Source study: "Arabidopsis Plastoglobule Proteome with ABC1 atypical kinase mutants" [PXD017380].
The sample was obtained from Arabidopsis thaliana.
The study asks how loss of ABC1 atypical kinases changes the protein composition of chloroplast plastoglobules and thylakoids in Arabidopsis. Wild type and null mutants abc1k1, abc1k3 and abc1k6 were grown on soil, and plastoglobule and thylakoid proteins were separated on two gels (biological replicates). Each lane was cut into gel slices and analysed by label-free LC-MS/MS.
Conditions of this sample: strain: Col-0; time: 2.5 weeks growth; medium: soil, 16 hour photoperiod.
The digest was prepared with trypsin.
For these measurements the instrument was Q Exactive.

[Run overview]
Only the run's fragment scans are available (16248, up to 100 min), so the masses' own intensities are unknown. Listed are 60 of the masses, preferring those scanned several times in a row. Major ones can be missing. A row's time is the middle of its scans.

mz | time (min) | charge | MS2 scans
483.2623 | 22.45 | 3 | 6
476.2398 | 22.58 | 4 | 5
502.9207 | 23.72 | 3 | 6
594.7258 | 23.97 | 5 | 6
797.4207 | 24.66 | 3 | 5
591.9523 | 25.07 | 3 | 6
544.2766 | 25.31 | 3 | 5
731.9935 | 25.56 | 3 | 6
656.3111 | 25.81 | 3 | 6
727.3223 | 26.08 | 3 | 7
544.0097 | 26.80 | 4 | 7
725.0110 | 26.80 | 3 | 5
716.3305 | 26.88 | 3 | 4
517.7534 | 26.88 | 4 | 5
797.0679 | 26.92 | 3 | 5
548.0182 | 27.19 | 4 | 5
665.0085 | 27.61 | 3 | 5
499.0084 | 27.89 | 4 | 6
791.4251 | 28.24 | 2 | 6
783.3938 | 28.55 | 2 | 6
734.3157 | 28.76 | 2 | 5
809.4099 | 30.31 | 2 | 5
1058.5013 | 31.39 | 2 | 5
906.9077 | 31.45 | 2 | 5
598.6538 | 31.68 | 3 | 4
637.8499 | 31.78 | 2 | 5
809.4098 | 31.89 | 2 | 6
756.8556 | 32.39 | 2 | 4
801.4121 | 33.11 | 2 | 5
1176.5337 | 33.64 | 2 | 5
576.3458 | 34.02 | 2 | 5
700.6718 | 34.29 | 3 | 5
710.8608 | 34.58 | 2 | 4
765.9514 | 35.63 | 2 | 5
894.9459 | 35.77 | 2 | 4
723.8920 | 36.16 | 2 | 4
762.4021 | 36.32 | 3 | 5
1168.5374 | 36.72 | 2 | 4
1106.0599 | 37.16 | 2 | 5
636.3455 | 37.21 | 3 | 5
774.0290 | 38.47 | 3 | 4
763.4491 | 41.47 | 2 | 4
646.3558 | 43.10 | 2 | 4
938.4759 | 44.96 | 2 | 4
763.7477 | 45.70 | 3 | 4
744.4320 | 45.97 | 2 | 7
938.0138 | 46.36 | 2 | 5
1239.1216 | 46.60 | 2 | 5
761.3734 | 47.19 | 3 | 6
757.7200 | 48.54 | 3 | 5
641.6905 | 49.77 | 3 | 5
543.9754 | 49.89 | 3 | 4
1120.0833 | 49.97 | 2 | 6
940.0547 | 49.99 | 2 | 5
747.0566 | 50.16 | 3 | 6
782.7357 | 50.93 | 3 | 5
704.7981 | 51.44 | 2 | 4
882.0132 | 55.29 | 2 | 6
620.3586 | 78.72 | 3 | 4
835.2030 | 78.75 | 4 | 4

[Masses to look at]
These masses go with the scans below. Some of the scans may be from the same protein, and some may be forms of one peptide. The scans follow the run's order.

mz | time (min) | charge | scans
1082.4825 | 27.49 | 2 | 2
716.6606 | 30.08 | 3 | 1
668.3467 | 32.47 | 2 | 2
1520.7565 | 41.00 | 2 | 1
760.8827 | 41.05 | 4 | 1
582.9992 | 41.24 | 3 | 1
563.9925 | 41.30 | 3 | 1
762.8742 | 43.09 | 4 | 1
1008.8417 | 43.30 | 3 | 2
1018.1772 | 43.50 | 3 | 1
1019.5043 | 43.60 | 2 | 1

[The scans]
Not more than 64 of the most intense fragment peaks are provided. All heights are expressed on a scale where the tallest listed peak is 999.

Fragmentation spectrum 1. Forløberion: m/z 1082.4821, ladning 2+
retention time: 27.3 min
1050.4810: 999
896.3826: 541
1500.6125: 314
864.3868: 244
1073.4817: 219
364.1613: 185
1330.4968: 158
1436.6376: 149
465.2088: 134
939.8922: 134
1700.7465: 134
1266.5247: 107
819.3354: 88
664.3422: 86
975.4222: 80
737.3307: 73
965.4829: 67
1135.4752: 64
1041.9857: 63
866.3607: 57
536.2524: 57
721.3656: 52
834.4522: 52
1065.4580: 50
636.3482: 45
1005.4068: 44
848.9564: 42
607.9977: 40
Call: TIASPGHGIMAM[Oxidation]DESNATC[Carbamidomethyl]GK
P(correct): 95%
Could also be: nothing close
What each peak is:
1050.4810: 999 (p-CH4SO^2+)
896.3826: 541 (y17^2+)
1500.6125: 314 (y14)
864.3868: 244 (unassigned)
1073.4817: 219 (p-H2O^2+)
364.1613: 185 (y3)
1330.4968: 158 (y12)
1436.6376: 149 (unassigned)
465.2088: 134 (y4)
939.8922: 134 (y18^2+)
1700.7465: 134 (unassigned)
1266.5247: 107 (unassigned)
819.3354: 88 (y15^2+)
664.3422: 86 (b7)
975.4222: 80 (y19^2+)
737.3307: 73 (y7)
965.4829: 67 (b10)
1135.4752: 64 (y11-CH4SO)
1041.9857: 63 (unassigned)
866.3607: 57 (y8)
536.2524: 57 (y5)
721.3656: 52 (b8)
834.4522: 52 (b9)
1065.4580: 50 (unassigned)
636.3482: 45 (a7)
1005.4068: 44 (unassigned)
848.9564: 42 (unassigned)
607.9977: 40 (unassigned)

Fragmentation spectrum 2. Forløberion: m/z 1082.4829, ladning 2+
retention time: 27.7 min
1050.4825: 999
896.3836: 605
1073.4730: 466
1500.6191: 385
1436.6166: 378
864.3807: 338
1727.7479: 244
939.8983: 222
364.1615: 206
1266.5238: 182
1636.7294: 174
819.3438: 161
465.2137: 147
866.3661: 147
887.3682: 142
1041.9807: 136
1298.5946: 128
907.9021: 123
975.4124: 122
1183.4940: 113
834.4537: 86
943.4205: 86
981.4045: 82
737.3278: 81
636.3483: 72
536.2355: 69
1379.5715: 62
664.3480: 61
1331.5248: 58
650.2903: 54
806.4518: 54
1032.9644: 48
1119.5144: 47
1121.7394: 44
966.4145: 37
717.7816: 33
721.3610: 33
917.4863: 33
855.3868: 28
Same precursor as scan 1 and at about the same time. A modification may sit on another residue here, which would move the fragments between the two sites. The peaks in common include scan 1's y4, y7, y8, y14, y15^2+, y17^2+, y18^2+ and y19^2+.
Call: TIASPGHGIM[Oxidation]AMDESNATC[Carbamidomethyl]GK
P(correct): 95%
Could also be: nothing close
What each peak is:
1050.4825: 999 (p-CH4SO^2+)
896.3836: 605 (y17^2+)
1073.4730: 466 (p-H2O^2+)
1500.6191: 385 (y14)
1436.6166: 378 (y14-CH4SO)
864.3807: 338 (y17-CH4SO^2+)
1727.7479: 244 (y17-CH4SO)
939.8983: 222 (y18^2+)
364.1615: 206 (y3)
1266.5238: 182 (unassigned)
1636.7294: 174 (unassigned)
819.3438: 161 (y15^2+)
465.2137: 147 (y4)
866.3661: 147 (y8)
887.3682: 142 (y17-H2O^2+)
1041.9807: 136 (unassigned)
1298.5946: 128 (b13)
907.9021: 123 (y18-CH4SO^2+)
975.4124: 122 (y19^2+)
1183.4940: 113 (y11)
834.4537: 86 (b9)
943.4205: 86 (y19-CH4SO^2+)
981.4045: 82 (y9)
737.3278: 81 (y7)
636.3483: 72 (a7)
536.2355: 69 (unassigned)
1379.5715: 62 (unassigned)
664.3480: 61 (b7)
1331.5248: 58 (unassigned)
650.2903: 54 (y6)
806.4518: 54 (a9)
1032.9644: 48 (unassigned)
1119.5144: 47 (unassigned)
1121.7394: 44 (unassigned)
966.4145: 37 (y19-H2O^2+)
717.7816: 33 (unassigned)
721.3610: 33 (b8)
917.4863: 33 (b10-CH4SO)
855.3868: 28 (unassigned)

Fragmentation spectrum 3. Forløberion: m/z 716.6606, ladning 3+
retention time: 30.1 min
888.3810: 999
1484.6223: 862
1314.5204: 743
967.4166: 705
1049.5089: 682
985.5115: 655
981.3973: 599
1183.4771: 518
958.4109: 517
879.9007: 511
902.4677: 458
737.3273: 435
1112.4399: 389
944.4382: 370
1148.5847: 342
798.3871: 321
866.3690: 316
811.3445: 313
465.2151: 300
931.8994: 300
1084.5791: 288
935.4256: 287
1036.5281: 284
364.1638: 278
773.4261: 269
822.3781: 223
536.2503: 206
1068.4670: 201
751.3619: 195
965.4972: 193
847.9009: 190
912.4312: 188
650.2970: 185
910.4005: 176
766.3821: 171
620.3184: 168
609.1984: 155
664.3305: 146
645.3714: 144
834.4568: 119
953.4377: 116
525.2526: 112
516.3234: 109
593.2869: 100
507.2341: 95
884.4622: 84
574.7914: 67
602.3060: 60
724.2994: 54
Relative to scan 1, the neutral mass is about 15.99 Da lighter. Recurring here: that scan's b9, b10, y3, y4, y5, y7 and y8. Shifted by that mass, divided by the ion's charge: scan 1's y12 to 1314.5204, y14 to 1484.6223, y15^2+ to 811.3445, y17^2+ to 888.3810, y18^2+ to 931.8994.
Call: TIASPGHGIMAMDESNATC[Carbamidomethyl]GK
P(correct): 99%
Could also be: nothing close
What each peak is:
888.3810: 999 (y17^2+)
1484.6223: 862 (y14)
1314.5204: 743 (y12)
967.4166: 705 (y19^2+)
1049.5089: 682 (unassigned)
985.5115: 655 (unassigned)
981.3973: 599 (y9)
1183.4771: 518 (y11)
958.4109: 517 (y19-H2O^2+)
879.9007: 511 (unassigned)
902.4677: 458 (unassigned)
737.3273: 435 (y7)
1112.4399: 389 (y10)
944.4382: 370 (unassigned)
1148.5847: 342 (unassigned)
798.3871: 321 (unassigned)
866.3690: 316 (y8)
811.3445: 313 (y15^2+)
465.2151: 300 (y4)
931.8994: 300 (y18^2+)
1084.5791: 288 (unassigned)
935.4256: 287 (unassigned)
1036.5281: 284 (b11)
364.1638: 278 (y3)
773.4261: 269 (unassigned)
822.3781: 223 (unassigned)
536.2503: 206 (y5)
1068.4670: 201 (unassigned)
751.3619: 195 (unassigned)
965.4972: 193 (b10)
847.9009: 190 (unassigned)
912.4312: 188 (unassigned)
650.2970: 185 (y6)
910.4005: 176 (unassigned)
766.3821: 171 (unassigned)
620.3184: 168 (unassigned)
609.1984: 155 (unassigned)
664.3305: 146 (unassigned)
645.3714: 144 (unassigned)
834.4568: 119 (b9)
953.4377: 116 (unassigned)
525.2526: 112 (unassigned)
516.3234: 109 (unassigned)
593.2869: 100 (int PGHGIM)
507.2341: 95 (unassigned)
884.4622: 84 (unassigned)
574.7914: 67 (unassigned)
602.3060: 60 (unassigned)
724.2994: 54 (unassigned)

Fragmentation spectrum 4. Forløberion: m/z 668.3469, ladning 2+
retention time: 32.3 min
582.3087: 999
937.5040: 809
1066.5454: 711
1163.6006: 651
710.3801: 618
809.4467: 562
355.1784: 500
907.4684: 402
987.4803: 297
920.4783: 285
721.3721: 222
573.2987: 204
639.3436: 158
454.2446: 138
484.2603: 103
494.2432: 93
Call: ATPEQVAS[Formyl]YTLK
P(correct): 55%
Could also be: ATPEQVASYT[Formyl]LK (prob. 30%)
Too few site-determining ions to place the modification firmly.
What each peak is under the best match:
582.3087: 999 (y10^2+)
937.5040: 809 (y8)
1066.5454: 711 (y9)
1163.6006: 651 (y10)
710.3801: 618 (y6)
809.4467: 562 (y7)
355.1784: 500 (unassigned)
907.4684: 402 (unassigned)
987.4803: 297 (unassigned)
920.4783: 285 (y8-NH3)
721.3721: 222 (unassigned)
573.2987: 204 (y10-H2O^2+)
639.3436: 158 (y5)
454.2446: 138 (unassigned)
484.2603: 103 (unassigned)
494.2432: 93 (unassigned)

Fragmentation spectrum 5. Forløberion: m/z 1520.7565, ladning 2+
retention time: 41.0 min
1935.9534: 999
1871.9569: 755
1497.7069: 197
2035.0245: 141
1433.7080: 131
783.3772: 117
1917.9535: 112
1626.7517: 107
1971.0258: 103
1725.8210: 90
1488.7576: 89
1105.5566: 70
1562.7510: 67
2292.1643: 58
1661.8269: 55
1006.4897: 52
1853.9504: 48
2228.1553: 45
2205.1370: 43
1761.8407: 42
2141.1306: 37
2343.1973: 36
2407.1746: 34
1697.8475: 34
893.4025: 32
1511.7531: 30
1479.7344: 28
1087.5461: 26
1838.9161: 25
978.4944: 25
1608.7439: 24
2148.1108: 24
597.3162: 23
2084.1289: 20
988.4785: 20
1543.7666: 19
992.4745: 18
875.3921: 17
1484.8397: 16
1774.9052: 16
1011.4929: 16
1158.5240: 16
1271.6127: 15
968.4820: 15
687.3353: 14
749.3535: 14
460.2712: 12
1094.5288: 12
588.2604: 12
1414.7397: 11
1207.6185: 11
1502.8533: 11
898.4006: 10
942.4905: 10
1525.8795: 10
Call: YAAISQDSGLVPIVEPEIM[Oxidation]LDGEHGIDR
P(correct): 99%
Could also be: nothing close
What each peak is:
1935.9534: 999 (y17)
1871.9569: 755 (y17-CH4SO)
1497.7069: 197 (y13)
2035.0245: 141 (y18)
1433.7080: 131 (b27^2+)
783.3772: 117 (y7)
1917.9535: 112 (y17-H2O)
1626.7517: 107 (y14)
1971.0258: 103 (y18-CH4SO)
1725.8210: 90 (y15)
1488.7576: 89 (p-CH4SO^2+)
1105.5566: 70 (b11)
1562.7510: 67 (y14-CH4SO)
2292.1643: 58 (y21)
1661.8269: 55 (y15-CH4SO)
1006.4897: 52 (b10)
1853.9504: 48 (unassigned)
2228.1553: 45 (y21-CH4SO)
2205.1370: 43 (y20)
1761.8407: 42 (unassigned)
2141.1306: 37 (y20-CH4SO)
2343.1973: 36 (y22-CH4SO)
2407.1746: 34 (y22)
1697.8475: 34 (unassigned)
893.4025: 32 (b9)
1511.7531: 30 (p-H2O^2+)
1479.7344: 28 (unassigned)
1087.5461: 26 (b11-H2O)
1838.9161: 25 (y16)
978.4944: 25 (a10)
1608.7439: 24 (y14-H2O)
2148.1108: 24 (y19)
597.3162: 23 (y5)
2084.1289: 20 (unassigned)
988.4785: 20 (b10-H2O)
1543.7666: 19 (unassigned)
992.4745: 18 (unassigned)
875.3921: 17 (b9-H2O)
1484.8397: 16 (unassigned)
1774.9052: 16 (y16-CH4SO)
1011.4929: 16 (y9)
1158.5240: 16 (y10)
1271.6127: 15 (y11)
968.4820: 15 (y17^2+)
687.3353: 14 (unassigned)
749.3535: 14 (b7)
460.2712: 12 (unassigned)
1094.5288: 12 (y10-CH4SO)
588.2604: 12 (unassigned)
1414.7397: 11 (unassigned)
1207.6185: 11 (y11-CH4SO)
1502.8533: 11 (unassigned)
898.4006: 10 (y8)
942.4905: 10 (unassigned)
1525.8795: 10 (unassigned)

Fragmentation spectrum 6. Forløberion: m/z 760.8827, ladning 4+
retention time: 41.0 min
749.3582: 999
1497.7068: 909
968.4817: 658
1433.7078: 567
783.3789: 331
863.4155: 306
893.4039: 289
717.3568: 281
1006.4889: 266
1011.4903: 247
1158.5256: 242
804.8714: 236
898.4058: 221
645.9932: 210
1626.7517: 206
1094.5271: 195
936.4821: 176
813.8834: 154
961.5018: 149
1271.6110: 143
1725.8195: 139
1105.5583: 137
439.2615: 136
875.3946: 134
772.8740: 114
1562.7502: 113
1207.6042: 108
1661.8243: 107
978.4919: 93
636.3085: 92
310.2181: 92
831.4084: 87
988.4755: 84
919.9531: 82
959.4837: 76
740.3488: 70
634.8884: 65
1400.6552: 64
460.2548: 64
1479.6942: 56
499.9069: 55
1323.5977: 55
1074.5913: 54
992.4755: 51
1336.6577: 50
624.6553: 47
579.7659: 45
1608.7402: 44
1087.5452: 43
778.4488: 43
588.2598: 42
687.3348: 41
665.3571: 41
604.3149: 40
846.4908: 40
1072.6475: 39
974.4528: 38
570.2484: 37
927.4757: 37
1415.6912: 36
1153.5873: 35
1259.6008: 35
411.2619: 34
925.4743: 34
Same neutral mass as scan 5, in a different charge state and at about the same time. Recurring here: scan 5's y8, y9, y10, y11, y13, y14, y15 and y17^2+.
Call: YAAISQDSGLVPIVEPEIM[Oxidation]LDGEHGIDR
P(correct): 95%
Could also be: nothing close
What each peak is:
749.3582: 999 (unassigned)
1497.7068: 909 (y13)
968.4817: 658 (y17^2+)
1433.7078: 567 (b27^2+)
783.3789: 331 (y7)
863.4155: 306 (y15^2+)
893.4039: 289 (b9)
717.3568: 281 (unassigned)
1006.4889: 266 (b10)
1011.4903: 247 (y9)
1158.5256: 242 (y10)
804.8714: 236 (y14-H2O^2+)
898.4058: 221 (y8)
645.9932: 210 (y17^3+)
1626.7517: 206 (y14)
1094.5271: 195 (y10-CH4SO)
936.4821: 176 (y17-CH4SO^2+)
813.8834: 154 (y14^2+)
961.5018: 149 (unassigned)
1271.6110: 143 (y11)
1725.8195: 139 (y15)
1105.5583: 137 (b11)
439.2615: 136 (unassigned)
875.3946: 134 (b9-H2O)
772.8740: 114 (unassigned)
1562.7502: 113 (y14-CH4SO)
1207.6042: 108 (y11-CH4SO)
1661.8243: 107 (y15-CH4SO)
978.4919: 93 (a10)
636.3085: 92 (y11^2+)
310.2181: 92 (unassigned)
831.4084: 87 (y15-CH4SO^2+)
988.4755: 84 (b10-H2O)
919.9531: 82 (y16^2+)
959.4837: 76 (y17-H2O^2+)
740.3488: 70 (y13-H2O^2+)
634.8884: 65 (unassigned)
1400.6552: 64 (y12)
460.2548: 64 (y4)
1479.6942: 56 (y13-H2O)
499.9069: 55 (y13^3+)
1323.5977: 55 (unassigned)
1074.5913: 54 (unassigned)
992.4755: 51 (unassigned)
1336.6577: 50 (y12-CH4SO)
624.6553: 47 (unassigned)
579.7659: 45 (y10^2+)
1608.7402: 44 (y14-H2O)
1087.5452: 43 (b11-H2O)
778.4488: 43 (unassigned)
588.2598: 42 (unassigned)
687.3348: 41 (unassigned)
665.3571: 41 (int PIVEPE)
604.3149: 40 (unassigned)
846.4908: 40 (unassigned)
1072.6475: 39 (unassigned)
974.4528: 38 (unassigned)
570.2484: 37 (unassigned)
927.4757: 37 (unassigned)
1415.6912: 36 (unassigned)
1153.5873: 35 (unassigned)
1259.6008: 35 (unassigned)
411.2619: 34 (unassigned)
925.4743: 34 (unassigned)

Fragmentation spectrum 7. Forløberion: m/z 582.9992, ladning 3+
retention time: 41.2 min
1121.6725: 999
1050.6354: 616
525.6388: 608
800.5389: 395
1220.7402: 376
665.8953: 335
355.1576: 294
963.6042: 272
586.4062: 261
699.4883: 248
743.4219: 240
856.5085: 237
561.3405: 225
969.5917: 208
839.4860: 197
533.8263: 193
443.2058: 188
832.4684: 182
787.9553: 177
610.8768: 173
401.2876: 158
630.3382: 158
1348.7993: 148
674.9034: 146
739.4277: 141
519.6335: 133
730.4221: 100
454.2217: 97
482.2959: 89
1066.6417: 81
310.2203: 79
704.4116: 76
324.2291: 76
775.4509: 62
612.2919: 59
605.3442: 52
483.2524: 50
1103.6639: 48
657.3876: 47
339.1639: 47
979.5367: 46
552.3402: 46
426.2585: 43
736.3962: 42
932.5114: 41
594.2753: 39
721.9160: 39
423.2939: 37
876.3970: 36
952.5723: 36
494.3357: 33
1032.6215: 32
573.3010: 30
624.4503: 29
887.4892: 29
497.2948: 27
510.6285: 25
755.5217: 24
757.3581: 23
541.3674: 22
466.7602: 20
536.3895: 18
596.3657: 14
Call: ATPEQVASYTLK[Carbamidomethyl]LLR
P(correct): 90%
Could also be: nothing close
What each peak is:
1121.6725: 999 (y9)
1050.6354: 616 (y8)
525.6388: 608 (y13^3+)
800.5389: 395 (y6)
1220.7402: 376 (y10)
665.8953: 335 (y11-H2O^2+)
355.1576: 294 (unassigned)
963.6042: 272 (y7)
586.4062: 261 (y4)
699.4883: 248 (y5)
743.4219: 240 (unassigned)
856.5085: 237 (unassigned)
561.3405: 225 (y9^2+)
969.5917: 208 (unassigned)
839.4860: 197 (unassigned)
533.8263: 193 (unassigned)
443.2058: 188 (unassigned)
832.4684: 182 (unassigned)
787.9553: 177 (y13^2+)
610.8768: 173 (y10^2+)
401.2876: 158 (y3)
630.3382: 158 (unassigned)
1348.7993: 148 (y11)
674.9034: 146 (y11^2+)
739.4277: 141 (y12^2+)
519.6335: 133 (unassigned)
730.4221: 100 (y12-H2O^2+)
454.2217: 97 (unassigned)
482.2959: 89 (unassigned)
1066.6417: 81 (unassigned)
310.2203: 79 (unassigned)
704.4116: 76 (unassigned)
324.2291: 76 (unassigned)
775.4509: 62 (unassigned)
612.2919: 59 (unassigned)
605.3442: 52 (unassigned)
483.2524: 50 (unassigned)
1103.6639: 48 (y9-H2O)
657.3876: 47 (unassigned)
339.1639: 47 (unassigned)
979.5367: 46 (unassigned)
552.3402: 46 (y9-H2O^2+)
426.2585: 43 (unassigned)
736.3962: 42 (unassigned)
932.5114: 41 (unassigned)
594.2753: 39 (unassigned)
721.9160: 39 (unassigned)
423.2939: 37 (unassigned)
876.3970: 36 (unassigned)
952.5723: 36 (unassigned)
494.3357: 33 (unassigned)
1032.6215: 32 (y8-H2O)
573.3010: 30 (unassigned)
624.4503: 29 (unassigned)
887.4892: 29 (unassigned)
497.2948: 27 (unassigned)
510.6285: 25 (unassigned)
755.5217: 24 (unassigned)
757.3581: 23 (unassigned)
541.3674: 22 (unassigned)
466.7602: 20 (unassigned)
536.3895: 18 (unassigned)
596.3657: 14 (unassigned)

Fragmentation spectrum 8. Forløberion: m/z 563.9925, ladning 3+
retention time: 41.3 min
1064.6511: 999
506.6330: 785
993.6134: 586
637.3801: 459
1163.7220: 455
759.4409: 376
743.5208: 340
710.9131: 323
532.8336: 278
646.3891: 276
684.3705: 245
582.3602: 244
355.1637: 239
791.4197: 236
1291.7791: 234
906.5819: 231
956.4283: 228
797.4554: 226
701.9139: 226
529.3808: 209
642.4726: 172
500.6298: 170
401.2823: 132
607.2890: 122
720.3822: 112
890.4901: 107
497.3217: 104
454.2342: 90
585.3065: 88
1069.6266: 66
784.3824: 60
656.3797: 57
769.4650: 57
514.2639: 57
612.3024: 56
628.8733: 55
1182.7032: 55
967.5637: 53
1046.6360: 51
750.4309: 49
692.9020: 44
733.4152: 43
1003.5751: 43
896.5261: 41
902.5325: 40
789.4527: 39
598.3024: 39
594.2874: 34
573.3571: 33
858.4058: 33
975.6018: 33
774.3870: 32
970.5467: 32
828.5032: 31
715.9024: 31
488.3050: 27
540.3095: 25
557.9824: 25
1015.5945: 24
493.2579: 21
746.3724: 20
Compared with scan 7, the neutral mass is about 57.02 Da lighter. Shared peaks include that scan's y3. Moved by the same mass: scan 7's y4 to 529.3808, y5 to 642.4726, y6 to 743.5208, y7 to 906.5819, y8 to 993.6134.
Call: ATPEQVASYTLKLLR
P(correct): 99%
Could also be: nothing close
What each peak is:
1064.6511: 999 (y9)
506.6330: 785 (y13^3+)
993.6134: 586 (y8)
637.3801: 459 (y11-H2O^2+)
1163.7220: 455 (y10)
759.4409: 376 (y13^2+)
743.5208: 340 (y6)
710.9131: 323 (y12^2+)
532.8336: 278 (y9^2+)
646.3891: 276 (y11^2+)
684.3705: 245 (unassigned)
582.3602: 244 (y10^2+)
355.1637: 239 (int PEQ)
791.4197: 236 (unassigned)
1291.7791: 234 (y11)
906.5819: 231 (y7)
956.4283: 228 (unassigned)
797.4554: 226 (unassigned)
701.9139: 226 (y12-H2O^2+)
529.3808: 209 (y4)
642.4726: 172 (y5)
500.6298: 170 (unassigned)
401.2823: 132 (y3)
607.2890: 122 (unassigned)
720.3822: 112 (unassigned)
890.4901: 107 (unassigned)
497.3217: 104 (unassigned)
454.2342: 90 (int PEQV)
585.3065: 88 (unassigned)
1069.6266: 66 (unassigned)
784.3824: 60 (b8)
656.3797: 57 (unassigned)
769.4650: 57 (unassigned)
514.2639: 57 (unassigned)
612.3024: 56 (int PEQVAS)
628.8733: 55 (unassigned)
1182.7032: 55 (unassigned)
967.5637: 53 (unassigned)
1046.6360: 51 (y9-H2O)
750.4309: 49 (y13-H2O^2+)
692.9020: 44 (unassigned)
733.4152: 43 (unassigned)
1003.5751: 43 (unassigned)
896.5261: 41 (unassigned)
902.5325: 40 (unassigned)
789.4527: 39 (unassigned)
598.3024: 39 (unassigned)
594.2874: 34 (unassigned)
573.3571: 33 (y10-H2O^2+)
858.4058: 33 (unassigned)
975.6018: 33 (y8-H2O)
774.3870: 32 (unassigned)
970.5467: 32 (unassigned)
828.5032: 31 (unassigned)
715.9024: 31 (unassigned)
488.3050: 27 (y8-H2O^2+)
540.3095: 25 (y14^3+)
557.9824: 25 (p-H2O^3+)
1015.5945: 24 (unassigned)
493.2579: 21 (unassigned)
746.3724: 20 (unassigned)

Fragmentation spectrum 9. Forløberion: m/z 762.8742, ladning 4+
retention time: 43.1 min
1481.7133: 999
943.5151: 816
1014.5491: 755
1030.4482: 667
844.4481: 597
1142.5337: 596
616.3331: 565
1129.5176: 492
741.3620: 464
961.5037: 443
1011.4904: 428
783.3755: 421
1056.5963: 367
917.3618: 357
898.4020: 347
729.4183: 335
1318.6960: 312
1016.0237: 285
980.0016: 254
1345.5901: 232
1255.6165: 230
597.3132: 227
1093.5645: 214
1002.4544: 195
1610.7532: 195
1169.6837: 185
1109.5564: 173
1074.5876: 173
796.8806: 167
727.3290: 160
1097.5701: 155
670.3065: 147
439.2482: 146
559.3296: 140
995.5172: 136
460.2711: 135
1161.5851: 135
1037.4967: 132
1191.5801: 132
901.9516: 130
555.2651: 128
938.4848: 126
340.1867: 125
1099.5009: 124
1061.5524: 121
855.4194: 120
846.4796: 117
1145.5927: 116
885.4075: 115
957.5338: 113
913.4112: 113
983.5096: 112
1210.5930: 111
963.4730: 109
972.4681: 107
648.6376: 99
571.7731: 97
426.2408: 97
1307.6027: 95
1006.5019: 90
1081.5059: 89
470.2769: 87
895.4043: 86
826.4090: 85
Call: YAAISQDSGLVPIVEPEIMLDGEHGIDR with an aluminium ion in place of three protons (+23.958 Da) (unlocalised)
P(correct): 40%
Could also be: nothing close
What each peak is:
1481.7133: 999 (y13)
943.5151: 816 (unassigned)
1014.5491: 755 (unassigned)
1030.4482: 667 (b10)
844.4481: 597 (unassigned)
1142.5337: 596 (y10)
616.3331: 565 (unassigned)
1129.5176: 492 (b11)
741.3620: 464 (y13^2+)
961.5037: 443 (unassigned)
1011.4904: 428 (y9)
783.3755: 421 (y7)
1056.5963: 367 (unassigned)
917.3618: 357 (b9)
898.4020: 347 (y8)
729.4183: 335 (unassigned)
1318.6960: 312 (unassigned)
1016.0237: 285 (unassigned)
980.0016: 254 (unassigned)
1345.5901: 232 (unassigned)
1255.6165: 230 (y11)
597.3132: 227 (y5)
1093.5645: 214 (unassigned)
1002.4544: 195 (a10)
1610.7532: 195 (y14)
1169.6837: 185 (unassigned)
1109.5564: 173 (unassigned)
1074.5876: 173 (unassigned)
796.8806: 167 (y14-H2O^2+)
727.3290: 160 (unassigned)
1097.5701: 155 (unassigned)
670.3065: 147 (unassigned)
439.2482: 146 (unassigned)
559.3296: 140 (unassigned)
995.5172: 136 (unassigned)
460.2711: 135 (unassigned)
1161.5851: 135 (unassigned)
1037.4967: 132 (unassigned)
1191.5801: 132 (unassigned)
901.9516: 130 (unassigned)
555.2651: 128 (unassigned)
938.4848: 126 (unassigned)
340.1867: 125 (int PEI)
1099.5009: 124 (unassigned)
1061.5524: 121 (unassigned)
855.4194: 120 (y15^2+)
846.4796: 117 (unassigned)
1145.5927: 116 (unassigned)
885.4075: 115 (unassigned)
957.5338: 113 (unassigned)
913.4112: 113 (unassigned)
983.5096: 112 (unassigned)
1210.5930: 111 (unassigned)
963.4730: 109 (unassigned)
972.4681: 107 (unassigned)
648.6376: 99 (unassigned)
571.7731: 97 (y10^2+)
426.2408: 97 (unassigned)
1307.6027: 95 (unassigned)
1006.5019: 90 (unassigned)
1081.5059: 89 (unassigned)
470.2769: 87 (unassigned)
895.4043: 86 (unassigned)
826.4090: 85 (unassigned)

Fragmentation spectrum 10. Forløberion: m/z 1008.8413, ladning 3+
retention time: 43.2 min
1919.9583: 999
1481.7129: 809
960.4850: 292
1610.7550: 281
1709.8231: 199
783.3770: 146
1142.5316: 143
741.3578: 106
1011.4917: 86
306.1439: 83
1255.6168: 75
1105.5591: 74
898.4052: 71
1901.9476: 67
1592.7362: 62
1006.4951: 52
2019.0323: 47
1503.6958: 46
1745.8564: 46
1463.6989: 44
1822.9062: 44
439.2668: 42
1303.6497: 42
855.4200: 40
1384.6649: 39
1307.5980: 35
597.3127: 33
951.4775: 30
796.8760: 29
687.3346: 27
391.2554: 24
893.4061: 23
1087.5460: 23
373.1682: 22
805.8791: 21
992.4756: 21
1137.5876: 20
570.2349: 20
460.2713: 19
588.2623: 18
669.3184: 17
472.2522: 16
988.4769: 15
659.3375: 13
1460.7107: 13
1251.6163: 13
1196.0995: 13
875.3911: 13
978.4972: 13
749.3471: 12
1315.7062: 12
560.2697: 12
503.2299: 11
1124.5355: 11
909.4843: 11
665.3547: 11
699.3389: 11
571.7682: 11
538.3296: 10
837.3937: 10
Relative to scan 5, this peptide measures about 16.00 Da lighter. The peaks in common include scan 5's b7, b9, b10, b11, y5, y7, y8 and y9. Moved by the same mass: scan 5's y10 to 1142.5316, y11 to 1255.6168, y13 to 1481.7129, y14 to 1610.7550, y15 to 1709.8231.
Call: YAAISQDSGLVPIVEPEIMLDGEHGIDR
P(correct): 99%
Could also be: nothing close
What each peak is:
1919.9583: 999 (y17)
1481.7129: 809 (y13)
960.4850: 292 (y17^2+)
1610.7550: 281 (y14)
1709.8231: 199 (y15)
783.3770: 146 (y7)
1142.5316: 143 (y10)
741.3578: 106 (y13^2+)
1011.4917: 86 (y9)
306.1439: 83 (b3)
1255.6168: 75 (y11)
1105.5591: 74 (b11)
898.4052: 71 (y8)
1901.9476: 67 (y17-H2O)
1592.7362: 62 (y14-H2O)
1006.4951: 52 (b10)
2019.0323: 47 (y18)
1503.6958: 46 (unassigned)
1745.8564: 46 (unassigned)
1463.6989: 44 (y13-H2O)
1822.9062: 44 (y16)
439.2668: 42 (unassigned)
1303.6497: 42 (y24^2+)
855.4200: 40 (y15^2+)
1384.6649: 39 (y12)
1307.5980: 35 (unassigned)
597.3127: 33 (y5)
951.4775: 30 (y17-H2O^2+)
796.8760: 29 (y14-H2O^2+)
687.3346: 27 (unassigned)
391.2554: 24 (unassigned)
893.4061: 23 (b9)
1087.5460: 23 (b11-H2O)
373.1682: 22 (unassigned)
805.8791: 21 (y14^2+)
992.4756: 21 (unassigned)
1137.5876: 20 (unassigned)
570.2349: 20 (unassigned)
460.2713: 19 (unassigned)
588.2623: 18 (unassigned)
669.3184: 17 (unassigned)
472.2522: 16 (unassigned)
988.4769: 15 (b10-H2O)
659.3375: 13 (unassigned)
1460.7107: 13 (unassigned)
1251.6163: 13 (y23-NH3^2+)
1196.0995: 13 (y22^2+)
875.3911: 13 (b9-H2O)
978.4972: 13 (a10)
749.3471: 12 (b7)
1315.7062: 12 (b13)
560.2697: 12 (unassigned)
503.2299: 11 (unassigned)
1124.5355: 11 (unassigned)
909.4843: 11 (unassigned)
665.3547: 11 (int PIVEPE)
699.3389: 11 (int PEIMLD)
571.7682: 11 (y10^2+)
538.3296: 10 (unassigned)
837.3937: 10 (unassigned)

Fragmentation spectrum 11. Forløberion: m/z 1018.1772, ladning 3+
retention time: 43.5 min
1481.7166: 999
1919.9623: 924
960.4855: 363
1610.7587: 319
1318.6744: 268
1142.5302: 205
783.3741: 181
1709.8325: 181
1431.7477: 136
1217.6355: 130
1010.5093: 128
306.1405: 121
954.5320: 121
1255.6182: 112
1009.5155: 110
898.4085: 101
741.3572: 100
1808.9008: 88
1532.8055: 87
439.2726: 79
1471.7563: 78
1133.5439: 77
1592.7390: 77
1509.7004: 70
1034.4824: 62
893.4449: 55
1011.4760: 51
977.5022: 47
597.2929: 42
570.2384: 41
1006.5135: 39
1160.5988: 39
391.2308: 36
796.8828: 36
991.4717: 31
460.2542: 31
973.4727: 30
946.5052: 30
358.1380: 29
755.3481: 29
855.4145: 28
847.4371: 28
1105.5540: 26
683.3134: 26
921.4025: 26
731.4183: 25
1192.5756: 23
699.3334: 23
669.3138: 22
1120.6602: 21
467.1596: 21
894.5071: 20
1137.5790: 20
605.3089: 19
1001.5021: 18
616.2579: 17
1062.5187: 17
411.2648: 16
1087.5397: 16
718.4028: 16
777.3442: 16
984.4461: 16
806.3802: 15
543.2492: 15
Compared with scan 10, the neutral mass is about 28.01 Da heavier. The peaks in common include scan 10's y11, y13, y13^2+, y14, y15, y15^2+, y17 and y17^2+. Moved by the same mass: scan 10's b7 to 777.3442, b9 to 921.4025, b10 to 1034.4824, b11 to 1133.5439.
Call: YAAIS[Formyl]QDSGLVPIVEPEIMLDGEHGIDR
P(correct): 70%
Could also be: [Formyl]-YAAISQDSGLVPIVEPEIMLDGEHGIDR (prob. 10%)
Too few site-determining ions to place the modification firmly.
What each peak is under the best match:
1481.7166: 999 (y13)
1919.9623: 924 (y17)
960.4855: 363 (y17^2+)
1610.7587: 319 (y14)
1318.6744: 268 (unassigned)
1142.5302: 205 (y10)
783.3741: 181 (y7)
1709.8325: 181 (y15)
1431.7477: 136 (unassigned)
1217.6355: 130 (unassigned)
1010.5093: 128 (unassigned)
306.1405: 121 (b3)
954.5320: 121 (unassigned)
1255.6182: 112 (y11)
1009.5155: 110 (unassigned)
898.4085: 101 (y8)
741.3572: 100 (y13^2+)
1808.9008: 88 (unassigned)
1532.8055: 87 (unassigned)
439.2726: 79 (unassigned)
1471.7563: 78 (unassigned)
1133.5439: 77 (b11)
1592.7390: 77 (y14-H2O)
1509.7004: 70 (unassigned)
1034.4824: 62 (b10)
893.4449: 55 (unassigned)
1011.4760: 51 (y9)
977.5022: 47 (unassigned)
597.2929: 42 (unassigned)
570.2384: 41 (unassigned)
1006.5135: 39 (unassigned)
1160.5988: 39 (unassigned)
391.2308: 36 (unassigned)
796.8828: 36 (y14-H2O^2+)
991.4717: 31 (unassigned)
460.2542: 31 (y4)
973.4727: 30 (unassigned)
946.5052: 30 (unassigned)
358.1380: 29 (unassigned)
755.3481: 29 (unassigned)
855.4145: 28 (y15^2+)
847.4371: 28 (unassigned)
1105.5540: 26 (a11)
683.3134: 26 (unassigned)
921.4025: 26 (b9)
731.4183: 25 (unassigned)
1192.5756: 23 (unassigned)
699.3334: 23 (unassigned)
669.3138: 22 (unassigned)
1120.6602: 21 (unassigned)
467.1596: 21 (unassigned)
894.5071: 20 (unassigned)
1137.5790: 20 (unassigned)
605.3089: 19 (unassigned)
1001.5021: 18 (y18-NH3^2+)
616.2579: 17 (unassigned)
1062.5187: 17 (unassigned)
411.2648: 16 (unassigned)
1087.5397: 16 (unassigned)
718.4028: 16 (unassigned)
777.3442: 16 (b7)
984.4461: 16 (unassigned)
806.3802: 15 (unassigned)
543.2492: 15 (unassigned)

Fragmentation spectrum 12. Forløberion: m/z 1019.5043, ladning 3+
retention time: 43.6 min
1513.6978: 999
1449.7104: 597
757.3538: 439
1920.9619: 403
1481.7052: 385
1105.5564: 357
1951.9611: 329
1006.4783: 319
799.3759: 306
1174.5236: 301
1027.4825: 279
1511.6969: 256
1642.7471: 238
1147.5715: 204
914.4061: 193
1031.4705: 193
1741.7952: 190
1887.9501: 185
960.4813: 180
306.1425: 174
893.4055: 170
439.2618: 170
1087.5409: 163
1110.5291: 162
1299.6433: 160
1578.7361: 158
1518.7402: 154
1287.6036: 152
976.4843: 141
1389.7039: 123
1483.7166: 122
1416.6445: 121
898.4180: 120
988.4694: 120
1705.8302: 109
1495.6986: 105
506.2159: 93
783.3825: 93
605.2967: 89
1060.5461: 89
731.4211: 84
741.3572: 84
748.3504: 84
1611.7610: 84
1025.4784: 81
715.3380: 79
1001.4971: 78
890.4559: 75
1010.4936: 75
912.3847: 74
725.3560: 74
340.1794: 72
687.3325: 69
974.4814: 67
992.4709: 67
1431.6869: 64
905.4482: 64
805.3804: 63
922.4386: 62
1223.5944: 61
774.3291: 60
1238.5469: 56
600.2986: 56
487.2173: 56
Call: YAAISQDSGLVPIVEPEIM[Oxidation]LDGEH[Oxidation]GIDR
P(correct): 35%
Could also be: nothing close
What each peak is:
1513.6978: 999 (y13)
1449.7104: 597 (y13-CH4SO)
757.3538: 439 (y13^2+)
1920.9619: 403 (unassigned)
1481.7052: 385 (unassigned)
1105.5564: 357 (b11)
1951.9611: 329 (y17)
1006.4783: 319 (b10)
799.3759: 306 (y7)
1174.5236: 301 (y10)
1027.4825: 279 (y9)
1511.6969: 256 (unassigned)
1642.7471: 238 (y14)
1147.5715: 204 (unassigned)
914.4061: 193 (y8)
1031.4705: 193 (unassigned)
1741.7952: 190 (y15)
1887.9501: 185 (y17-CH4SO)
960.4813: 180 (unassigned)
306.1425: 174 (b3)
893.4055: 170 (b9)
439.2618: 170 (unassigned)
1087.5409: 163 (b11-H2O)
1110.5291: 162 (unassigned)
1299.6433: 160 (unassigned)
1578.7361: 158 (y14-CH4SO)
1518.7402: 154 (unassigned)
1287.6036: 152 (y11)
976.4843: 141 (y17^2+)
1389.7039: 123 (unassigned)
1483.7166: 122 (unassigned)
1416.6445: 121 (y12)
898.4180: 120 (unassigned)
988.4694: 120 (b10-H2O)
1705.8302: 109 (unassigned)
1495.6986: 105 (y13-H2O)
506.2159: 93 (unassigned)
783.3825: 93 (unassigned)
605.2967: 89 (unassigned)
1060.5461: 89 (unassigned)
731.4211: 84 (unassigned)
741.3572: 84 (unassigned)
748.3504: 84 (y13-H2O^2+)
1611.7610: 84 (unassigned)
1025.4784: 81 (unassigned)
715.3380: 79 (int PEIM[Oxidation]LD)
1001.4971: 78 (unassigned)
890.4559: 75 (unassigned)
1010.4936: 75 (unassigned)
912.3847: 74 (unassigned)
725.3560: 74 (y13-CH4SO^2+)
340.1794: 72 (unassigned)
687.3325: 69 (unassigned)
974.4814: 67 (unassigned)
992.4709: 67 (unassigned)
1431.6869: 64 (unassigned)
905.4482: 64 (unassigned)
805.3804: 63 (unassigned)
922.4386: 62 (unassigned)
1223.5944: 61 (unassigned)
774.3291: 60 (unassigned)
1238.5469: 56 (unassigned)
600.2986: 56 (unassigned)
487.2173: 56 (unassigned)

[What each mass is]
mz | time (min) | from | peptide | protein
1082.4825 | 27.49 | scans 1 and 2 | TIASPGHGIM[Oxidation]AMDESNATC[Carbamidomethyl]GK | FBA1
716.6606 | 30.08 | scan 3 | TIASPGHGIMAMDESNATC[Carbamidomethyl]GK | FBA1
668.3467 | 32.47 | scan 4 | ATPEQVAS[Formyl]YTLK (site uncertain) | FBA1
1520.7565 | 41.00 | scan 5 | YAAISQDSGLVPIVEPEIM[Oxidation]LDGEHGIDR | FBA1
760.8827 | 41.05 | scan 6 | YAAISQDSGLVPIVEPEIM[Oxidation]LDGEHGIDR | FBA1
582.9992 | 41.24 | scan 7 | ATPEQVASYTLK[Carbamidomethyl]LLR | FBA1
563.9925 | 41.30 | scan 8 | ATPEQVASYTLKLLR | FBA1
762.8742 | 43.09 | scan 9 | YAAISQDSGLVPIVEPEIMLDGEHGIDR with an aluminium ion in place of three protons (+23.958 Da); the site is not settled (only a guess) | FBA1, if the peptide is right
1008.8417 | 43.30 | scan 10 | YAAISQDSGLVPIVEPEIMLDGEHGIDR | FBA1
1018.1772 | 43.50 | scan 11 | YAAIS[Formyl]QDSGLVPIVEPEIMLDGEHGIDR (uncertain) | FBA1, if the peptide is right
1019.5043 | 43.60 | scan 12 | YAAISQDSGLVPIVEPEIM[Oxidation]LDGEH[Oxidation]GIDR (only a guess) | FBA1, if the peptide is right

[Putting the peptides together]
- Scans 1, 2, 3, 4, 5, 6, 7, 8 and 10: 4 peptides of Fructose-bisphosphate aldolase 1, chloroplastic (FBA1, Q9SJU4). These scans cover residues 62-82, 212-239 and 282-296 of its 399 residues. Scans 9, 11 and 12 may belong here too.